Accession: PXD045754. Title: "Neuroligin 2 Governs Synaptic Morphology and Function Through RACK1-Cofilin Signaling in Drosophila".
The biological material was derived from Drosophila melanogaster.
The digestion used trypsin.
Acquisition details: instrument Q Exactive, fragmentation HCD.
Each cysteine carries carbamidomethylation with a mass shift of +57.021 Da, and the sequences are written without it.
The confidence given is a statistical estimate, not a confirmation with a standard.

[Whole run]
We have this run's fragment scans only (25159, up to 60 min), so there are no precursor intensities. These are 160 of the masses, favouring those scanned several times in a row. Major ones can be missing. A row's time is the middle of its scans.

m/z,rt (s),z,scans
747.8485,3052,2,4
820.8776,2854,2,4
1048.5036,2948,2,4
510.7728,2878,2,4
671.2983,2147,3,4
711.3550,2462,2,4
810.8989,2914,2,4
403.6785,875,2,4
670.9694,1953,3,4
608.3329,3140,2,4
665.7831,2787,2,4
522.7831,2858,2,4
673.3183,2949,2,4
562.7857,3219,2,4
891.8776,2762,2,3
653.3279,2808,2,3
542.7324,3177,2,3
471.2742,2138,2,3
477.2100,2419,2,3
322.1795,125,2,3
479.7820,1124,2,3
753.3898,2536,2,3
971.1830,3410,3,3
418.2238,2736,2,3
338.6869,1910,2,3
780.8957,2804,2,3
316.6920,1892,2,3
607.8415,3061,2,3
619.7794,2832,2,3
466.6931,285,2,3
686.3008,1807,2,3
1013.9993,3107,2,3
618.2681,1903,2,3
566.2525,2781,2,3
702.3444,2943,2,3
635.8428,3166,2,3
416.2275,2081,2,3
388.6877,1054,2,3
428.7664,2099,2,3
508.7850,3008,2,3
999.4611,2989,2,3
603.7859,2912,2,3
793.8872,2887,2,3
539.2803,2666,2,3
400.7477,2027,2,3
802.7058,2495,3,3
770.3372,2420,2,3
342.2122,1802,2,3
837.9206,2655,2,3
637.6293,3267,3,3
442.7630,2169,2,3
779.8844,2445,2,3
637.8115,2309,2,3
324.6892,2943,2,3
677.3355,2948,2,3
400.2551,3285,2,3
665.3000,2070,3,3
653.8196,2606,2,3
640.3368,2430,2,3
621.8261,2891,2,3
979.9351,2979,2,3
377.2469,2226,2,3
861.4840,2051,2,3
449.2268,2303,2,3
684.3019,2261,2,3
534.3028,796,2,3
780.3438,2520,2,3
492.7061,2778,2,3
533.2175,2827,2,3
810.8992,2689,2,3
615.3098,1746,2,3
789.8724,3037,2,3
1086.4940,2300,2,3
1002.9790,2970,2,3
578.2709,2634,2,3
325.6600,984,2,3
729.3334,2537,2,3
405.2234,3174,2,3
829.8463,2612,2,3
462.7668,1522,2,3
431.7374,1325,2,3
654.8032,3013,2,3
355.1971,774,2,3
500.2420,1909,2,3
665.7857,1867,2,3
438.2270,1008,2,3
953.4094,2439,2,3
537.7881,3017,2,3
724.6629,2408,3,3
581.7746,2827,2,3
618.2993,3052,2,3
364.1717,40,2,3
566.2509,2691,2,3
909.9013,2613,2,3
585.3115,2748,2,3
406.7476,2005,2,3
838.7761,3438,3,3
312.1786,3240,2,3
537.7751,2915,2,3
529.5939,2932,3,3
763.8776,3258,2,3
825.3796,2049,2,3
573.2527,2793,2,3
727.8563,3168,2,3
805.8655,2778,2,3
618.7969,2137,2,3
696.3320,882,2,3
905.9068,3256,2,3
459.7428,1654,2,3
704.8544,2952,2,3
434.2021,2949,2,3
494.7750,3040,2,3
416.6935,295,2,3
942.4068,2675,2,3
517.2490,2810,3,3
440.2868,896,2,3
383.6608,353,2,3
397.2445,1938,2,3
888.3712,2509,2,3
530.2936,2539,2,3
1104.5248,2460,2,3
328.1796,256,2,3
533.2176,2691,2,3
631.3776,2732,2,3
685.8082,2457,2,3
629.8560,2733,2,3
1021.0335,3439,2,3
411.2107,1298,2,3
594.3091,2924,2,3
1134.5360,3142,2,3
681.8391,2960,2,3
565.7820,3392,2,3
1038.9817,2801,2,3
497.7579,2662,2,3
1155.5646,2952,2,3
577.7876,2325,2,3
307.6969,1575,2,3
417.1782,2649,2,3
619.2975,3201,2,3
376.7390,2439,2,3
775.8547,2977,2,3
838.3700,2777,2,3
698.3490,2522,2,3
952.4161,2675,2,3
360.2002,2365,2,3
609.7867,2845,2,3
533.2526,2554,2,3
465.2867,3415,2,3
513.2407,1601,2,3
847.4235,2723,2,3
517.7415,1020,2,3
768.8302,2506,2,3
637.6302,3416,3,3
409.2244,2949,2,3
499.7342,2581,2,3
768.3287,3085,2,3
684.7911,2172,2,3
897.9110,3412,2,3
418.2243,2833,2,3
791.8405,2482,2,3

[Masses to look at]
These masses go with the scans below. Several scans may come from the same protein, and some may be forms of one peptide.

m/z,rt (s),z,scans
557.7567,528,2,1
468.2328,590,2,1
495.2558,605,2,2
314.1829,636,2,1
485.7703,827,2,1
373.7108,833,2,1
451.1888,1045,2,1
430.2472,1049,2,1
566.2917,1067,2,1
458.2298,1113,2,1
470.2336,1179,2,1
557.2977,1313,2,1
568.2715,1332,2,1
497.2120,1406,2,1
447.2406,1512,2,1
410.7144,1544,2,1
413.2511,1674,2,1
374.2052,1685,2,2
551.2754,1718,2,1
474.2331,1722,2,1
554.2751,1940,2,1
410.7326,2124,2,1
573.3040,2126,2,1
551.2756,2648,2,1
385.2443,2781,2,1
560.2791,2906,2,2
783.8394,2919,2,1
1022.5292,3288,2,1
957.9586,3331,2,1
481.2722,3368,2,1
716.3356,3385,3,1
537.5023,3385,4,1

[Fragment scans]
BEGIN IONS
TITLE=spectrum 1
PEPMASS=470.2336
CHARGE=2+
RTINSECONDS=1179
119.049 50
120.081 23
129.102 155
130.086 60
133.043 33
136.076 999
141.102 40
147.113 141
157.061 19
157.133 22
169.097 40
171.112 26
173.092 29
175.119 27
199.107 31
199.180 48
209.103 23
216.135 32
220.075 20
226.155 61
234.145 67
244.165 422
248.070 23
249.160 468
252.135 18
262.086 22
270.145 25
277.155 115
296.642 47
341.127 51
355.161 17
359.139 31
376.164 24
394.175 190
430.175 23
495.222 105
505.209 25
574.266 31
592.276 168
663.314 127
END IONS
Suggested sequence: YLAPTCSK
Estimated probability: 99%
Also possible: none
Peak identities:
ion	m/z
y1-18	129.102
y1-17	130.086
Imm-C(cam)	133.043
Imm-Y	136.076
internal-AP-28	141.102
y1	147.113
internal-AP	169.097
internal-PT-28	171.112
internal-PT	199.107
y2-18	216.135
internal-CS-28	220.075
y2	234.145
internal-CS	248.070
a2	249.160
internal-APT-18	252.135
internal-TC	262.086
internal-APT	270.145
b2	277.155
y5^2	296.642
internal-PTC-18	341.127
internal-PTC	359.139
y3-18	376.164
y3	394.175
internal-APTC	430.175
y4	495.222
y5-18	574.266
y5	592.276
y6	663.314

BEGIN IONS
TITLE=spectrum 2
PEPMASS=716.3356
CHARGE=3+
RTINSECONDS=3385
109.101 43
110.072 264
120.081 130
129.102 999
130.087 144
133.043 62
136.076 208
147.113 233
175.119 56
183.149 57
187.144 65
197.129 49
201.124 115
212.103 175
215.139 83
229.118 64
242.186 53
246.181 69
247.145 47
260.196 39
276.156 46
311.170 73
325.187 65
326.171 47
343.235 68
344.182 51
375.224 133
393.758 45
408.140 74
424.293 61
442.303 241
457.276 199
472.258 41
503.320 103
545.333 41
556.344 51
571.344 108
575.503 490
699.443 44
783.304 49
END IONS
Suggested sequence: KYEDICPSTHNMDVPNVK
Estimated probability: 60%
Also possible: none
Peak identities:
ion	m/z
Imm-H	110.072
y1-18	129.102
y1-17	130.087
Imm-C(cam)	133.043
Imm-Y	136.076
y1	147.113
y2	246.181
internal-VPN	311.170
internal-YED	408.140
y4	457.276
y5	556.344

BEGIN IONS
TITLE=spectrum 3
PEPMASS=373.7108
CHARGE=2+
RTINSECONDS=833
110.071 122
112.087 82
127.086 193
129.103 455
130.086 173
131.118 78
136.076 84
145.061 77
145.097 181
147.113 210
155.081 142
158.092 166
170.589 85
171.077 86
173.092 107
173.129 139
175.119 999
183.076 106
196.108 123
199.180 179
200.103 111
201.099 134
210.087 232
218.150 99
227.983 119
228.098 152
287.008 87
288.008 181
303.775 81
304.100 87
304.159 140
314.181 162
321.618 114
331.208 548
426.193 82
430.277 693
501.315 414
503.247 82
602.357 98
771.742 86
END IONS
Suggested sequence: GSTAVGVR
Estimated probability: 90%
Also possible: none
Peak identities:
ion	m/z
Imm-R-17	112.087
b2	145.061
internal-TA-28	145.097
internal-TA-18	155.081
y1-17	158.092
internal-TA	173.092
y1	175.119
b3-18	228.098
y3-17	314.181
y3	331.208
y4	430.277
y5	501.315
y6	602.357

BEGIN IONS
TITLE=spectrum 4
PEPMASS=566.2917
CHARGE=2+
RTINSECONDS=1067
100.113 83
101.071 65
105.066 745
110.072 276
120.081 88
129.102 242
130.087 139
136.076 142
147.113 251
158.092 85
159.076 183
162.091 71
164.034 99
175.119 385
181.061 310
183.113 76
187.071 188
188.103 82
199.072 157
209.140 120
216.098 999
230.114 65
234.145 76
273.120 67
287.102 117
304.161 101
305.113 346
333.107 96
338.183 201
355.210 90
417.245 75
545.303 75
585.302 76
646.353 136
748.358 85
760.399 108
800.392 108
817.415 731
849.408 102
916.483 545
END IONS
Suggested sequence: SQVGNTQIER
Estimated probability: 99%
Also possible: none
Peak identities:
ion	m/z
Imm-Q	101.071
y1-17	158.092
y1	175.119
a2	188.103
b2-17	199.072
b2	216.098
internal-TQ	230.114
internal-GNT	273.120
y2	304.161
y3	417.245
y4	545.303
y5	646.353
y6	760.399
y7-17	800.392
y7	817.415
y8	916.483

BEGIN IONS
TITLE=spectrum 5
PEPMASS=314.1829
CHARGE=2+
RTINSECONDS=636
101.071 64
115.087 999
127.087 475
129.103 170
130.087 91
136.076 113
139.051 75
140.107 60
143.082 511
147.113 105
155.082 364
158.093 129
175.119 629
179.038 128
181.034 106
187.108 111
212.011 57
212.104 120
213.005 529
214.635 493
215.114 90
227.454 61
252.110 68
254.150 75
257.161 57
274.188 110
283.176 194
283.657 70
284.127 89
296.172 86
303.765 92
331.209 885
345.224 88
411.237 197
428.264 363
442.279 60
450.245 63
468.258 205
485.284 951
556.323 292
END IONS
Suggested sequence: AAGPGVR
Estimated probability: 99%
Also possible: none
Peak identities:
ion	m/z
a2	115.087
internal-GP-28	127.087
b2	143.082
internal-GP	155.082
y1-17	158.093
y1	175.119
internal-GPG	212.104
y4^2	214.635
internal-PGV	254.150
y2-17	257.161
y2	274.188
y3	331.209
y4-17	411.237
y4	428.264
y5-17	468.258
y5	485.284
y6	556.323

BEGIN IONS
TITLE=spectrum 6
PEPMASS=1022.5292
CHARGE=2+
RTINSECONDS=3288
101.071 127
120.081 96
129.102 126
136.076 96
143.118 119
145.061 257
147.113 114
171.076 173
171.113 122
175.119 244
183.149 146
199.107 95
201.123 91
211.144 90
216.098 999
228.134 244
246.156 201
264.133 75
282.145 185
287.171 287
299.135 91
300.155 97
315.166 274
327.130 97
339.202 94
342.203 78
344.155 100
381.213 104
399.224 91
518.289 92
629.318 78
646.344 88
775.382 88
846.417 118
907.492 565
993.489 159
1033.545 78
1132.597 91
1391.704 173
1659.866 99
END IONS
Suggested sequence: SGAVQPLPTTVFAEQEIEK
Estimated probability: 99%
Also possible: none
Peak identities:
ion	m/z
Imm-Q	101.071
Imm-F	120.081
y1-18	129.102
b2	145.061
y1	147.113
b3	216.098
internal-GAV	228.134
internal-PTT-18	282.145
a4	287.171
internal-PTT	300.155
b4	315.166
internal-QPL	339.202
internal-PTTV	399.224
y5-17	629.318
y5	646.344
y6	775.382
y7	846.417
y8	993.489
y12	1391.704

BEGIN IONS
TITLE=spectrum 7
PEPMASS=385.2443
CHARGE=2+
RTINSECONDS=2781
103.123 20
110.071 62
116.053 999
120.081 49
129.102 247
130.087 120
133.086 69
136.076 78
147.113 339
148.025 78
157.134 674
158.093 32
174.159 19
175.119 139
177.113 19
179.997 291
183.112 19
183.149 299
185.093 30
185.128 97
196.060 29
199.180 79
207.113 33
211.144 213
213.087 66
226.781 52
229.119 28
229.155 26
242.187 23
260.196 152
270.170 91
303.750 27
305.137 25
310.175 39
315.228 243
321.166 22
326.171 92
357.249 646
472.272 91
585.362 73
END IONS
Suggested sequence: ALIDPLK
Estimated probability: 98%
Also possible: none
Peak identities:
ion	m/z
y1-18	129.102
y1-17	130.087
y1	147.113
a2	157.134
b2	185.128
y2-18	242.187
y2	260.196
internal-IDP	326.171
y3	357.249
y4	472.272
y5	585.362

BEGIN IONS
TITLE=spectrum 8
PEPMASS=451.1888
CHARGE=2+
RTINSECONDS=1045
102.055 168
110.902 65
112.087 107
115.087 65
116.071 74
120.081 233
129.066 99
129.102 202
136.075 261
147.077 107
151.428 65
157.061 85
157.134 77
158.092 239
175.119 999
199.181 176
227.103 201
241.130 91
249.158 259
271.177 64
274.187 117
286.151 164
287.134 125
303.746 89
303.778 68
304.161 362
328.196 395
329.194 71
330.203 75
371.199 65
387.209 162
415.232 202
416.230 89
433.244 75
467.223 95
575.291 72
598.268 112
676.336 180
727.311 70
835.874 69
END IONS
Suggested sequence: SSEMYER
Estimated probability: 95%
Also possible: none
Peak identities:
ion	m/z
Imm-E	102.055
Imm-R-17	112.087
Imm-Y	136.075
a2	147.077
b2-18	157.061
y1-17	158.092
y1	175.119
y2-18	286.151
y2-17	287.134
y2	304.161
y3	467.223
y4	598.268
y5	727.311

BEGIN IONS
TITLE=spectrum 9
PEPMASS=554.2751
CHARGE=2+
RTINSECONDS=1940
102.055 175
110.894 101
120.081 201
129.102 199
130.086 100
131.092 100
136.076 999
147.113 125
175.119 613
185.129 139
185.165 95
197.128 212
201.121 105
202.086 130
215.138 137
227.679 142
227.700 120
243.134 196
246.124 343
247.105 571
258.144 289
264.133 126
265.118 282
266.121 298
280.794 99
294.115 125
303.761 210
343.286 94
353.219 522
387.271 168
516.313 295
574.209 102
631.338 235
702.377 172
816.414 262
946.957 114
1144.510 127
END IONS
Suggested sequence: QYNADEIVR
Estimated probability: 99%
Also possible: none
Peak identities:
ion	m/z
Imm-E	102.055
Imm-Y	136.076
y1	175.119
a2	264.133
y3	387.271
y4	516.313
y5	631.338
y6	702.377
y7	816.414

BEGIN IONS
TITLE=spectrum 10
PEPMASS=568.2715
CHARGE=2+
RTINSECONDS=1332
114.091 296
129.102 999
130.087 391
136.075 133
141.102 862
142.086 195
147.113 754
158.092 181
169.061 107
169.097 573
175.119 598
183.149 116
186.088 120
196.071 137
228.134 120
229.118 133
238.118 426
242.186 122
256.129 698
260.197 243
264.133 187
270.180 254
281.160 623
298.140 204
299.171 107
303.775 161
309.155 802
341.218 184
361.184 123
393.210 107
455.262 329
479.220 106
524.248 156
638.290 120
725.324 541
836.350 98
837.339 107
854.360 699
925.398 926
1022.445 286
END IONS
Suggested sequence: IPAESNYADR
Estimated probability: 99%
Also possible: none
Peak identities:
ion	m/z
Imm-Y	136.075
y1-17	158.092
y1	175.119
a2	183.149
internal-PAE	298.140
y3	361.184
b4-18	393.210
y4	524.248
y5	638.290
y6	725.324
y7-18	836.350
y7-17	837.339
y7	854.360
y8	925.398
y9	1022.445

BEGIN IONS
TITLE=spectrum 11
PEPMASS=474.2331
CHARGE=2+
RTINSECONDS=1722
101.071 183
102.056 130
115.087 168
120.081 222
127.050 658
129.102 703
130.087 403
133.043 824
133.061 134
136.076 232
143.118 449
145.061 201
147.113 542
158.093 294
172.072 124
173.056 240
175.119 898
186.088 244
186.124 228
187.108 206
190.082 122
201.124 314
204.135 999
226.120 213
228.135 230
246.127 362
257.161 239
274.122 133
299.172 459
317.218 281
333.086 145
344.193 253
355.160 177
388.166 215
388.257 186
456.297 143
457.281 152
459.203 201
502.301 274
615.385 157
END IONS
Suggested sequence: GDCLNAIGK
Estimated probability: 99%
Also possible: none
Peak identities:
ion	m/z
y1-18	129.102
y1-17	130.087
Imm-C(cam)	133.043
a2	145.061
y1	147.113
b2	173.056
y2-18	186.124
y2-17	187.108
y2	204.135
internal-LNA	299.172
y3	317.218
b3	333.086
internal-CLN	388.166
y4	388.257
internal-CLNA	459.203
y5	502.301
y6	615.385

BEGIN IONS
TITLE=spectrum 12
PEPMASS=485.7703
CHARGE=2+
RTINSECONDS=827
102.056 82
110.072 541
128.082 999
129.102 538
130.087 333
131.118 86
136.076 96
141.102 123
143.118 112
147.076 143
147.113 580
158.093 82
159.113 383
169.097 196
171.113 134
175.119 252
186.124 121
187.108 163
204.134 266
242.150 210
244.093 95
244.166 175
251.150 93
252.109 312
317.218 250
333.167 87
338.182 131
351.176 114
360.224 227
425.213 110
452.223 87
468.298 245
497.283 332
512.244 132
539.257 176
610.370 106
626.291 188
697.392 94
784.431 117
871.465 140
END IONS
Suggested sequence: VSSSLHNVK
Estimated probability: 99%
Also possible: none
Peak identities:
ion	m/z
Imm-H	110.072
y1-18	129.102
y1-17	130.087
y1	147.113
a2	159.113
b2-18	169.097
b2	187.108
internal-SLH	338.182
internal-HNV	351.176
y3	360.224
internal-SSLH	425.213
internal-SLHN	452.223
y4	497.283
y5	610.370
y6	697.392
y7	784.431
y8	871.465

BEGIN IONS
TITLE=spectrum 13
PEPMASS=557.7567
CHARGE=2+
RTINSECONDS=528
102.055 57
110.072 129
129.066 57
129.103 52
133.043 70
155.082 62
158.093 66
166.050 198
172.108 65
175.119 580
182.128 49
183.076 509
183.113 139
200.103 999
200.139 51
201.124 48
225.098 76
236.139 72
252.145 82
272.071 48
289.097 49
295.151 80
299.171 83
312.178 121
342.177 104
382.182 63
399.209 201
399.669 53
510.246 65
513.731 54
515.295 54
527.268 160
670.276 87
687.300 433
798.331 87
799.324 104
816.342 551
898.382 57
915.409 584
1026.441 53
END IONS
Suggested sequence: AQVECQSHR
Estimated probability: 99%
Also possible: none
Peak identities:
ion	m/z
Imm-E	102.055
Imm-H	110.072
Imm-C(cam)	133.043
y1-17	158.093
a2	172.108
y1	175.119
b2-17	183.076
b2	200.103
internal-SH	225.098
internal-CQ	289.097
y2-17	295.151
b3	299.171
y2	312.178
y3-17	382.182
y3	399.209
y6-18^2	399.669
y4-17	510.246
y4	527.268
y5-17	670.276
y5	687.300
y6-18	798.331
y6	816.342
y7-17	898.382
y7	915.409
y8-17	1026.441

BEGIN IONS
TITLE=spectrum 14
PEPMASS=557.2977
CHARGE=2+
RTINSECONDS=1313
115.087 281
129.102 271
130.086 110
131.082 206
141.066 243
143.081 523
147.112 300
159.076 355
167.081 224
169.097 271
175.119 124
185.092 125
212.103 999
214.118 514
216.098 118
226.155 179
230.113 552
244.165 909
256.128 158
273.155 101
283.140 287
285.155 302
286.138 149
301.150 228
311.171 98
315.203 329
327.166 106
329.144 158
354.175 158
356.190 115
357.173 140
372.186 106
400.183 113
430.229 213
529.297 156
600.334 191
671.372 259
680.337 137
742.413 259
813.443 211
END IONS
Suggested sequence: ASAAAAAAVDAPK
Estimated probability: 99%
Also possible: none
Peak identities:
ion	m/z
internal-AA-28	115.087
y1-18	129.102
y1-17	130.086
a2	131.082
b2-18	141.066
internal-AA	143.081
y1	147.112
b2	159.076
internal-AP	169.097
b3-18	212.103
internal-AAA	214.118
y2-18	226.155
b3	230.113
y2	244.165
a4	273.155
b4-18	283.140
internal-AAAA	285.155
internal-AVD	286.138
b4	301.150
y3	315.203
b5-18	354.175
b5	372.186
y4	430.229
y5	529.297
y6	600.334
y7	671.372
y8	742.413
y9	813.443

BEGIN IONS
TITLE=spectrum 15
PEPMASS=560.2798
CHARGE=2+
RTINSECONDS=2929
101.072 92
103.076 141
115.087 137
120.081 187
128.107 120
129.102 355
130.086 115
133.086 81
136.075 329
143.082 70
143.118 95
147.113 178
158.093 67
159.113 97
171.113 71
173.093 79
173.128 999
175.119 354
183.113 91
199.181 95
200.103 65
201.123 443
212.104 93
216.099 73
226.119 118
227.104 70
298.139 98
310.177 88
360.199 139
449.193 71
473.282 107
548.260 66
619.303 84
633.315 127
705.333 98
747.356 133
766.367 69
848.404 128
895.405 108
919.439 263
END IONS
Suggested sequence: SLATNCLANR
Estimated probability: 99%
Also possible: none
Peak identities:
ion	m/z
y1-17	158.093
internal-AT	173.093
a2	173.128
y1	175.119
b2-18	183.113
b2	201.123
internal-TN	216.099
y3	360.199
y4	473.282
y5	633.315
y6	747.356
y7	848.404
y8	919.439

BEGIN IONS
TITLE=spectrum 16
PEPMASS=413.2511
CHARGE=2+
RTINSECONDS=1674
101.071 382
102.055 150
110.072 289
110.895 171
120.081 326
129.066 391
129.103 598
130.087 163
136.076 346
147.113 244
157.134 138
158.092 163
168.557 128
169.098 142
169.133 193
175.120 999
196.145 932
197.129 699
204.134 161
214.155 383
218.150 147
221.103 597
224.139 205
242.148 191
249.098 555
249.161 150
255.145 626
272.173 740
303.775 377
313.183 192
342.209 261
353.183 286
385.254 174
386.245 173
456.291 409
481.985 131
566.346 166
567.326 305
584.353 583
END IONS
Suggested sequence: QIQAIPR
Estimated probability: 98%
Also possible: none
Peak identities:
ion	m/z
a1	101.071
y1-17	158.092
y1	175.120
a2	214.155
b2-18	224.139
b2	242.148
y2-17	255.145
y2	272.173
a3	342.209
b3-17	353.183
y3	385.254
y4	456.291
y5-17	567.326
y5	584.353

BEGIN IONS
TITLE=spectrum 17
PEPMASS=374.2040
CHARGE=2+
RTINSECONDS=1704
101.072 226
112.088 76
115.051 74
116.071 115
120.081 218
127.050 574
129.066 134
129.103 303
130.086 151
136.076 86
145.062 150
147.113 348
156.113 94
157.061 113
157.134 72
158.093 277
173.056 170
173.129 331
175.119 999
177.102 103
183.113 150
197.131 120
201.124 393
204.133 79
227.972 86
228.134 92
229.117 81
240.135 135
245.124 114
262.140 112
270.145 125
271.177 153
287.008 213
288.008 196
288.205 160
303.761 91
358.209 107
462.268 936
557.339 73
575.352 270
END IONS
Suggested sequence: GDLSSLR
Estimated probability: 90%
Also possible: none
Peak identities:
ion	m/z
Imm-R-17	112.088
a2	145.062
y1-17	158.093
b2	173.056
y1	175.119
y2-17	271.177
y2	288.205
y3-17	358.209
y4	462.268
y5-18	557.339
y5	575.352

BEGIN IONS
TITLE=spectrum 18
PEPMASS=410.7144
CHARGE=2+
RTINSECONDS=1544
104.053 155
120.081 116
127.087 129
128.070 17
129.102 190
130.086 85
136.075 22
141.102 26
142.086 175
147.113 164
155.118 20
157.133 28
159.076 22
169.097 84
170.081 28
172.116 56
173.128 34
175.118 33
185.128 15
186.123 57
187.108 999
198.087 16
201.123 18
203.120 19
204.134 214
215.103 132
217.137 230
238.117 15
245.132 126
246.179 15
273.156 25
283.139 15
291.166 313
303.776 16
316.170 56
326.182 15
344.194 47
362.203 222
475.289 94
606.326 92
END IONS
Suggested sequence: DVMLASGK
Estimated probability: 99%
Also possible: none
Peak identities:
ion	m/z
Imm-M	104.053
y1-18	129.102
y1-17	130.086
y1	147.113
internal-LA-28	157.133
internal-AS	159.076
internal-LA	185.128
y2-18	186.123
a2	187.108
y2	204.134
b2	215.103
internal-ML-28	217.137
internal-ML	245.132
y3-18	273.156
y3	291.166
internal-MLA	316.170
y4-18	344.194
y4	362.203
y5	475.289
y6	606.326

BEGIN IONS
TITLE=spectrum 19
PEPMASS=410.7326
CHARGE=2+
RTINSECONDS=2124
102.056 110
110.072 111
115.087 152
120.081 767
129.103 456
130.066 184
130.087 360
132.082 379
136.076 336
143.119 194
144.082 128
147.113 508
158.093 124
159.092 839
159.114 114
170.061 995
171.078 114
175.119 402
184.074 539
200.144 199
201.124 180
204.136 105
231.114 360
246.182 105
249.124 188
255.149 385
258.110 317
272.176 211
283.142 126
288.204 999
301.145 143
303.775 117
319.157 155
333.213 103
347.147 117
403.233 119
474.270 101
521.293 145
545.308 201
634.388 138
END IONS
Suggested sequence: WLSTSVK
Estimated probability: 99%
Also possible: none
Peak identities:
ion	m/z
y1-18	129.103
y1-17	130.087
y1	147.113
Imm-W	159.092
y2	246.182
a2	272.176
y3	333.213
y5	521.293

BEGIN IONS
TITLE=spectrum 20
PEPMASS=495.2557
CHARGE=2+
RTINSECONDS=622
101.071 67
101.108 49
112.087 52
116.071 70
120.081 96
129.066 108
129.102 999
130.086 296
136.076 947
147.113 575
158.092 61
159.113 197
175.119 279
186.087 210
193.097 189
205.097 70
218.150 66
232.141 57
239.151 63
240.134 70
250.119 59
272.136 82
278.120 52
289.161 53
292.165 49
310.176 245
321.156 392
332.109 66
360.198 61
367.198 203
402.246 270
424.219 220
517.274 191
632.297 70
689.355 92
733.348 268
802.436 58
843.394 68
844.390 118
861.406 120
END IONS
Suggested sequence: KQTDDLNR
Estimated probability: 99%
Also possible: none
Peak identities:
ion	m/z
Imm-Q	101.071
a1	101.108
Imm-R-17	112.087
y1-17	158.092
y1	175.119
b2-18	239.151
b2-17	240.134
y2-17	272.136
y2	289.161
internal-TDD	332.109
y3	402.246
y4	517.274
y5	632.297
y6	733.348
y7-18	843.394
y7	861.406

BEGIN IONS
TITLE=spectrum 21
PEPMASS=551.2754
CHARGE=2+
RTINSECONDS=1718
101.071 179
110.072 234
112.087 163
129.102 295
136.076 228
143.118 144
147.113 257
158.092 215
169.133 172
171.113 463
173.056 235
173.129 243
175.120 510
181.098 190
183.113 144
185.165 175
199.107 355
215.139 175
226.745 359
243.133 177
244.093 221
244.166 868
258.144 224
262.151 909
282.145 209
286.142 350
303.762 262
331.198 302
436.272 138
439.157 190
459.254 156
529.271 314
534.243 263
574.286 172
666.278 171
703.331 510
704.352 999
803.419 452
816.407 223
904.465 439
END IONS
Suggested sequence: DGLIEDQSPK
Estimated probability: 99%
Also possible: none
Peak identities:
ion	m/z
Imm-Q	101.071
y1-18	129.102
y1	147.113
b2	173.056
y2	244.166
a3	258.144
b3	286.142
y3	331.198
y4	459.254
y5	574.286
y6	703.331
y7	816.407

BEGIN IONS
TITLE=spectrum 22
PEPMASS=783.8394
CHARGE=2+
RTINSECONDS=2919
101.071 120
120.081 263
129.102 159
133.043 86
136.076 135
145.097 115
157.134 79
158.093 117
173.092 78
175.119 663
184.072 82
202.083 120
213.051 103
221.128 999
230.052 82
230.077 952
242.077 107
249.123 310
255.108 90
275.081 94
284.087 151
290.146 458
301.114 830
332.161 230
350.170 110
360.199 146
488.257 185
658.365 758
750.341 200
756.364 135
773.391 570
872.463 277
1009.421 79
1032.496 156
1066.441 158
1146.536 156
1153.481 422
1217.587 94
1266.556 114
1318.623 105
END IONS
Suggested sequence: NDAISGGSDMTLDDR
Estimated probability: 99%
Also possible: none
Peak identities:
ion	m/z
y1-17	158.093
y1	175.119
a2	202.083
b2-17	213.051
b2	230.077
b3-17	284.087
y2	290.146
b3	301.114
y6	750.341
y9	1009.421
y10	1066.441
y11	1153.481
y12	1266.556
Probable co-eluting peptide: TFTANCVNGIQANR [z=2] - b2 249.123, b3 350.170, y3 360.199, y4 488.257, y6 658.365

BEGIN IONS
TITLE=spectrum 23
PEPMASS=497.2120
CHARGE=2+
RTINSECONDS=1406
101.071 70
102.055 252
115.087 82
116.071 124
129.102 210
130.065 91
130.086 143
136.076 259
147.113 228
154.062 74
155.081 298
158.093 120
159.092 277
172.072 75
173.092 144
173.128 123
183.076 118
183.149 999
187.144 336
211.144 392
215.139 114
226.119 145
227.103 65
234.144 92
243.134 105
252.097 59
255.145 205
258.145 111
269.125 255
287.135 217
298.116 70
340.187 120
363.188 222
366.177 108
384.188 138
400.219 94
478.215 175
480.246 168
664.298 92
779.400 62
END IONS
Suggested sequence: EAEWDSEK
Estimated probability: 99%
Also possible: none
Peak identities:
ion	m/z
a1	102.055
y1-18	129.102
y1-17	130.086
y1	147.113
Imm-W	159.092
a2	173.092
b2-18	183.076
y2-18	258.145
y3	363.188
y4	478.215
y5	664.298

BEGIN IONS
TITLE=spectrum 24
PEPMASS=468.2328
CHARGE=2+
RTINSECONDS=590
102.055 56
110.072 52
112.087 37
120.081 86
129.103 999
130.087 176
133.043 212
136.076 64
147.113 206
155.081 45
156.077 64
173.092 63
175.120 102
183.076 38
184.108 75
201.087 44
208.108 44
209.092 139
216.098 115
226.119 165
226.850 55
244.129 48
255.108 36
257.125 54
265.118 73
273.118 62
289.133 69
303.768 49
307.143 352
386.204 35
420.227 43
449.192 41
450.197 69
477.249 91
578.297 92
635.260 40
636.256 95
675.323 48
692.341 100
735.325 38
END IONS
Suggested sequence: DKNTGLCK
Estimated probability: 99%
Also possible: none
Peak identities:
ion	m/z
y1-18	129.103
y1-17	130.087
Imm-C(cam)	133.043
y1	147.113
b2-18	226.119
b2	244.129
internal-NTG-18	255.108
internal-NTG	273.118
y2-18	289.133
y2	307.143
internal-NTGL	386.204
y3	420.227
y4	477.249
y5	578.297
y6	692.341

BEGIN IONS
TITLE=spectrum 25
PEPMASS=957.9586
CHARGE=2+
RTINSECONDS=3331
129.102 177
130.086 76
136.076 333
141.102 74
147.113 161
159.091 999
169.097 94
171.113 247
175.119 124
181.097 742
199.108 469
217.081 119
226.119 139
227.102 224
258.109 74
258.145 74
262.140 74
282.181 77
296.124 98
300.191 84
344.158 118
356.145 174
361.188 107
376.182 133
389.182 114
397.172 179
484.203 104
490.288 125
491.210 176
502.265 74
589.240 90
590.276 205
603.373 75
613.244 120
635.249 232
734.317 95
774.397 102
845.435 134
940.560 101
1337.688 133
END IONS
Suggested sequence: TAWPEEQEVAAIVDNDK
Estimated probability: 90%
Also possible: none
Peak identities:
ion	m/z
y1-18	129.102
y1-17	130.086
y1	147.113
Imm-W	159.091
y2	262.140
internal-PEE	356.145
y3	376.182
internal-PEEQ	484.203
y4	491.210
y5	590.276
internal-PEEQE	613.244
y7	774.397
y8	845.435

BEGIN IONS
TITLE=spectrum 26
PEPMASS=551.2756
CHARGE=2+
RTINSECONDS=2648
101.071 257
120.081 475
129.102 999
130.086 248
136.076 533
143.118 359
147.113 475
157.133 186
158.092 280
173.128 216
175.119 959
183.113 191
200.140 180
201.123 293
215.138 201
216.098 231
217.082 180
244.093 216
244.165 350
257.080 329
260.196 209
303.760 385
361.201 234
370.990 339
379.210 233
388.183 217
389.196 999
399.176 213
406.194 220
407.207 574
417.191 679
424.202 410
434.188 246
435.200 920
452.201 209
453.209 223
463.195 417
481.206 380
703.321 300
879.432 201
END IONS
Same precursor as scan 21, but 15 min later. The peaks in common include that scan's y1, y2 and y6.
Suggested sequence: DGLIEDQSPK
Estimated probability: 90%
Also possible: none
Peak identities:
ion	m/z
Imm-Q	101.071
y1-18	129.102
y1-17	130.086
y1	147.113
y2	244.165
y6	703.321

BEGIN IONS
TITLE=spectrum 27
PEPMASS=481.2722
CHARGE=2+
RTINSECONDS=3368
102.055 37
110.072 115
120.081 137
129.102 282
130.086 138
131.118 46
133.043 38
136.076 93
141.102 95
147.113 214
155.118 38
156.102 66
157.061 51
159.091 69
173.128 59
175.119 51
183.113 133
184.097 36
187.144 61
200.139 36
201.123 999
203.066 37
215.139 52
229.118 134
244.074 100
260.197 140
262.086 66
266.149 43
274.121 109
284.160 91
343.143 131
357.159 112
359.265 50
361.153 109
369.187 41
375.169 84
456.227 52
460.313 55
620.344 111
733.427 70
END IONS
Suggested sequence: DLLCTVLK
Estimated probability: 99%
Also possible: none
Peak identities:
ion	m/z
y1-18	129.102
y1-17	130.086
Imm-C(cam)	133.043
y1	147.113
a2	201.123
b2	229.118
internal-CT-18	244.074
y2	260.197
internal-CT	262.086
internal-LC	274.121
internal-CTV-18	343.143
internal-LCT-18	357.159
y3	359.265
internal-CTV	361.153
internal-LCT	375.169
y4	460.313
y5	620.344
y6	733.427

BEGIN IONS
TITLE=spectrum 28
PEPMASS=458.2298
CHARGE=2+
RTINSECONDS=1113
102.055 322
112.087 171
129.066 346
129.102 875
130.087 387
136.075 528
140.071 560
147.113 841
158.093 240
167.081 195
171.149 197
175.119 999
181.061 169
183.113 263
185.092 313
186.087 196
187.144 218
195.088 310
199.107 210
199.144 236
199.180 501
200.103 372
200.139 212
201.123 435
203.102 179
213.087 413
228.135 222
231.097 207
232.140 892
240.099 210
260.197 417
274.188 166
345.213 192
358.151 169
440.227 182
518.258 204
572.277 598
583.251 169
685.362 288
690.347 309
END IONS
Suggested sequence: ETLNPEGR
Estimated probability: 95%
Also possible: none
Peak identities:
ion	m/z
a1	102.055
Imm-R-17	112.087
y1-17	158.093
y1	175.119
a2	203.102
b2-18	213.087
b2	231.097
y2	232.140
y4-18	440.227
y5	572.277
y6	685.362

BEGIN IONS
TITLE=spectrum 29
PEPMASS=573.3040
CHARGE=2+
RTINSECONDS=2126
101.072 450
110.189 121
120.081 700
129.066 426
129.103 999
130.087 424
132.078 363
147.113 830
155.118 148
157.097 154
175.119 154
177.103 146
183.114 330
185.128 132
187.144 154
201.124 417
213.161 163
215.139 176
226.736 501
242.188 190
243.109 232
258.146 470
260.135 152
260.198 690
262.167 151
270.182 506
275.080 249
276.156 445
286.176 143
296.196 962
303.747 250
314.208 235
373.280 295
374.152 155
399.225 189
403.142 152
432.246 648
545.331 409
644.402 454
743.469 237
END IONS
Suggested sequence: GANCVVLGVEK
Estimated probability: 99%
Also possible: none
Peak identities:
ion	m/z
a2	101.072
b2	129.066
y1-18	129.103
y1-17	130.087
y1	147.113
b3	243.109
y2-18	258.146
internal-VLG	270.182
y2	276.156
internal-NCV	374.152
internal-LGVE	399.225
b4	403.142
y4	432.246
y5	545.331
y6	644.402
y7	743.469

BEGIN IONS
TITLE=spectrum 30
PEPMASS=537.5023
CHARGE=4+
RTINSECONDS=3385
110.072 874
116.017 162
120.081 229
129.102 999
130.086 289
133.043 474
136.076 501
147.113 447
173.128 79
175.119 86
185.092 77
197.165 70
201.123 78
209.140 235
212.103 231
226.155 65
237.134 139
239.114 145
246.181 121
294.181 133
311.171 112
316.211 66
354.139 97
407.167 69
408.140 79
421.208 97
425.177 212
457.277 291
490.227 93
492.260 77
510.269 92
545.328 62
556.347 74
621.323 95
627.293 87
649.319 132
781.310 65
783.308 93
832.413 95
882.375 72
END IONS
Suggested sequence: KYEDICPSTHNMDVPNVK
Estimated probability: 90%
Also possible: none
Peak identities:
ion	m/z
Imm-H	110.072
y1-18	129.102
y1-17	130.086
Imm-C(cam)	133.043
Imm-Y	136.076
y1	147.113
y2	246.181
internal-VPN	311.171
internal-YED	408.140
b3	421.208
y4	457.277
y5	556.347
a5	621.323
b5	649.319

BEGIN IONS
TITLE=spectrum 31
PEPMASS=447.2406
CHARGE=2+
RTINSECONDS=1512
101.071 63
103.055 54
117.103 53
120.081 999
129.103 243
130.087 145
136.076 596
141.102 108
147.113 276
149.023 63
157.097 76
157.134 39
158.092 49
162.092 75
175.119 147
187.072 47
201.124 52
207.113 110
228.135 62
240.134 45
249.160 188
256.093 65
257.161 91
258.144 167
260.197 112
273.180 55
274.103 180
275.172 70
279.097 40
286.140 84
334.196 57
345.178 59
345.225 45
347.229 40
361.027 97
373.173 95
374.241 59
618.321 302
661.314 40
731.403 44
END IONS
Suggested sequence: FSDAVVQK
Estimated probability: 90%
Also possible: none
Peak identities:
ion	m/z
Imm-Q	101.071
Imm-F	120.081
y1-18	129.103
y1-17	130.087
y1	147.113
a2	207.113
internal-SDA-18	256.093
y2-18	257.161
y2-17	258.144
internal-SDA	274.103
y2	275.172
internal-DAV	286.140
internal-SDAV	373.173
y3	374.241

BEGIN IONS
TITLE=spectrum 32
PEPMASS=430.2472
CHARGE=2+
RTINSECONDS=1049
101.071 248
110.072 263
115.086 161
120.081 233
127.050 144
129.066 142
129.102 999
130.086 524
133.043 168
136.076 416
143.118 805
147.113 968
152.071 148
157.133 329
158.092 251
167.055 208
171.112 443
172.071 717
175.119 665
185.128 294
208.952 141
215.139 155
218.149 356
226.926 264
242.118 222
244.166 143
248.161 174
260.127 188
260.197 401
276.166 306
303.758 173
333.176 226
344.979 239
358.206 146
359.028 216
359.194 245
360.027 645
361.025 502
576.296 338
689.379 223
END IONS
Suggested sequence: VALAEQTK
Estimated probability: 98%
Also possible: none
Peak identities:
ion	m/z
Imm-Q	101.071
y1-18	129.102
y1-17	130.086
a2	143.118
y1	147.113
b2	171.112
y2	248.161
y3-18	358.206
y3-17	359.194
y5	576.296
y6	689.379

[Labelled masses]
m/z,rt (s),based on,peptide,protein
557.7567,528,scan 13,AQVECQSHR,Prosalpha4
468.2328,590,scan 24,DKNTGLCK,eIF3g1
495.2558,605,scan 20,KQTDDLNR,FASN2
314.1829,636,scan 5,AAGPGVR,Zasp52
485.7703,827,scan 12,VSSSLHNVK,Prm
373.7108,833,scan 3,GSTAVGVR,Prosalpha4 (or a close relative)
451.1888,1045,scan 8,SSEMYER,Epg5
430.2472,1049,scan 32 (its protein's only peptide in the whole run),VALAEQTK,Dys (rests on one peptide)
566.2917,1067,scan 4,SQVGNTQIER,Zasp52
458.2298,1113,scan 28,ETLNPEGR,NO66
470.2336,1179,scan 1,YLAPTCSK,Zasp52
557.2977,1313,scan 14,ASAAAAAAVDAPK,eIF3g1
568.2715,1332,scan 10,IPAESNYADR,Epg5
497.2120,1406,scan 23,EAEWDSEK,FASN2
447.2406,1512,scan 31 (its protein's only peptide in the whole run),FSDAVVQK,IntS1 (rests on one peptide)
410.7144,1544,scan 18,DVMLASGK,FASN2
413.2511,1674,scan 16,QIQAIPR,FASN2
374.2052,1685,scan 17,GDLSSLR,FASN2
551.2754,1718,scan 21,DGLIEDQSPK,FASN2
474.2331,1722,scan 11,GDCLNAIGK,Zasp52
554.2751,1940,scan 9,QYNADEIVR,Prm
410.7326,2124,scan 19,WLSTSVK,FASN2
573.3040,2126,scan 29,GANCVVLGVEK,Prosalpha4 (or a close relative)
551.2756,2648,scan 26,DGLIEDQSPK,FASN2
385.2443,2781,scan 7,ALIDPLK,FASN2
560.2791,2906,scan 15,SLATNCLANR,FASN2
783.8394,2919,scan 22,NDAISGGSDMTLDDR,Sec24CD
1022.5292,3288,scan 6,SGAVQPLPTTVFAEQEIEK,FASN2
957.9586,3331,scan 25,TAWPEEQEVAAIVDNDK,eIF3l
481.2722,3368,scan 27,DLLCTVLK,eEF5
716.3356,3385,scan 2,KYEDICPSTHNMDVPNVK (uncertain),"eEF5, if the peptide is right"
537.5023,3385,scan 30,KYEDICPSTHNMDVPNVK,eEF5

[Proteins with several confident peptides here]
- Scans 1, 4, 5 and 11: 4 peptides of PDZ and LIM domain protein Zasp (Zasp52, A1ZA47). These scans cover residues 1667-1676, 2010-2016, 2076-2083 and 2090-2098 of its 2194 residues.
- Scans 3, 13 and 29: 3 peptides of Proteasome subunit alpha type-7-1 (Prosalpha4, P22769). These scans cover residues 31-49 and 89-97 of its 249 residues. 2 of the peptides could also come from a close relative.
- Scans 6, 7, 15, 16, 17, 18, 19, 20, 21, 23 and 26: 10 peptides of Fatty acid synthase (FASN2, M9PB21). These scans cover residues 738-752, 1073-1079, 1448-1454, 1482-1489, 1528-1537, 1727-1745, 1778-1784, 1883-1892 and 2266-2273 of its 2410 residues.
- Scans 8 and 10: 2 peptides of Ectopic P granules protein 5 homolog (Epg5, Q9VE34). These scans cover residues 584-590 and 2040-2049 of its 2455 residues.
- Scans 9 and 12: 2 peptides of Paramyosin, short form (Prm, P35416). These scans cover residues 70-78 and 251-259 of its 640 residues.
- Scans 14 and 24: 2 peptides of Eukaryotic translation initiation factor 3 subunit G-1 (eIF3g1, Q9W4X7). These scans cover residues 150-162 and 222-229 of its 269 residues.
- Scans 27 and 30: 2 peptides of Eukaryotic translation initiation factor 5A (eEF5, Q9GU68). These scans cover residues 69-86 and 134-141 of its 159 residues. Scan 2 may belong here too.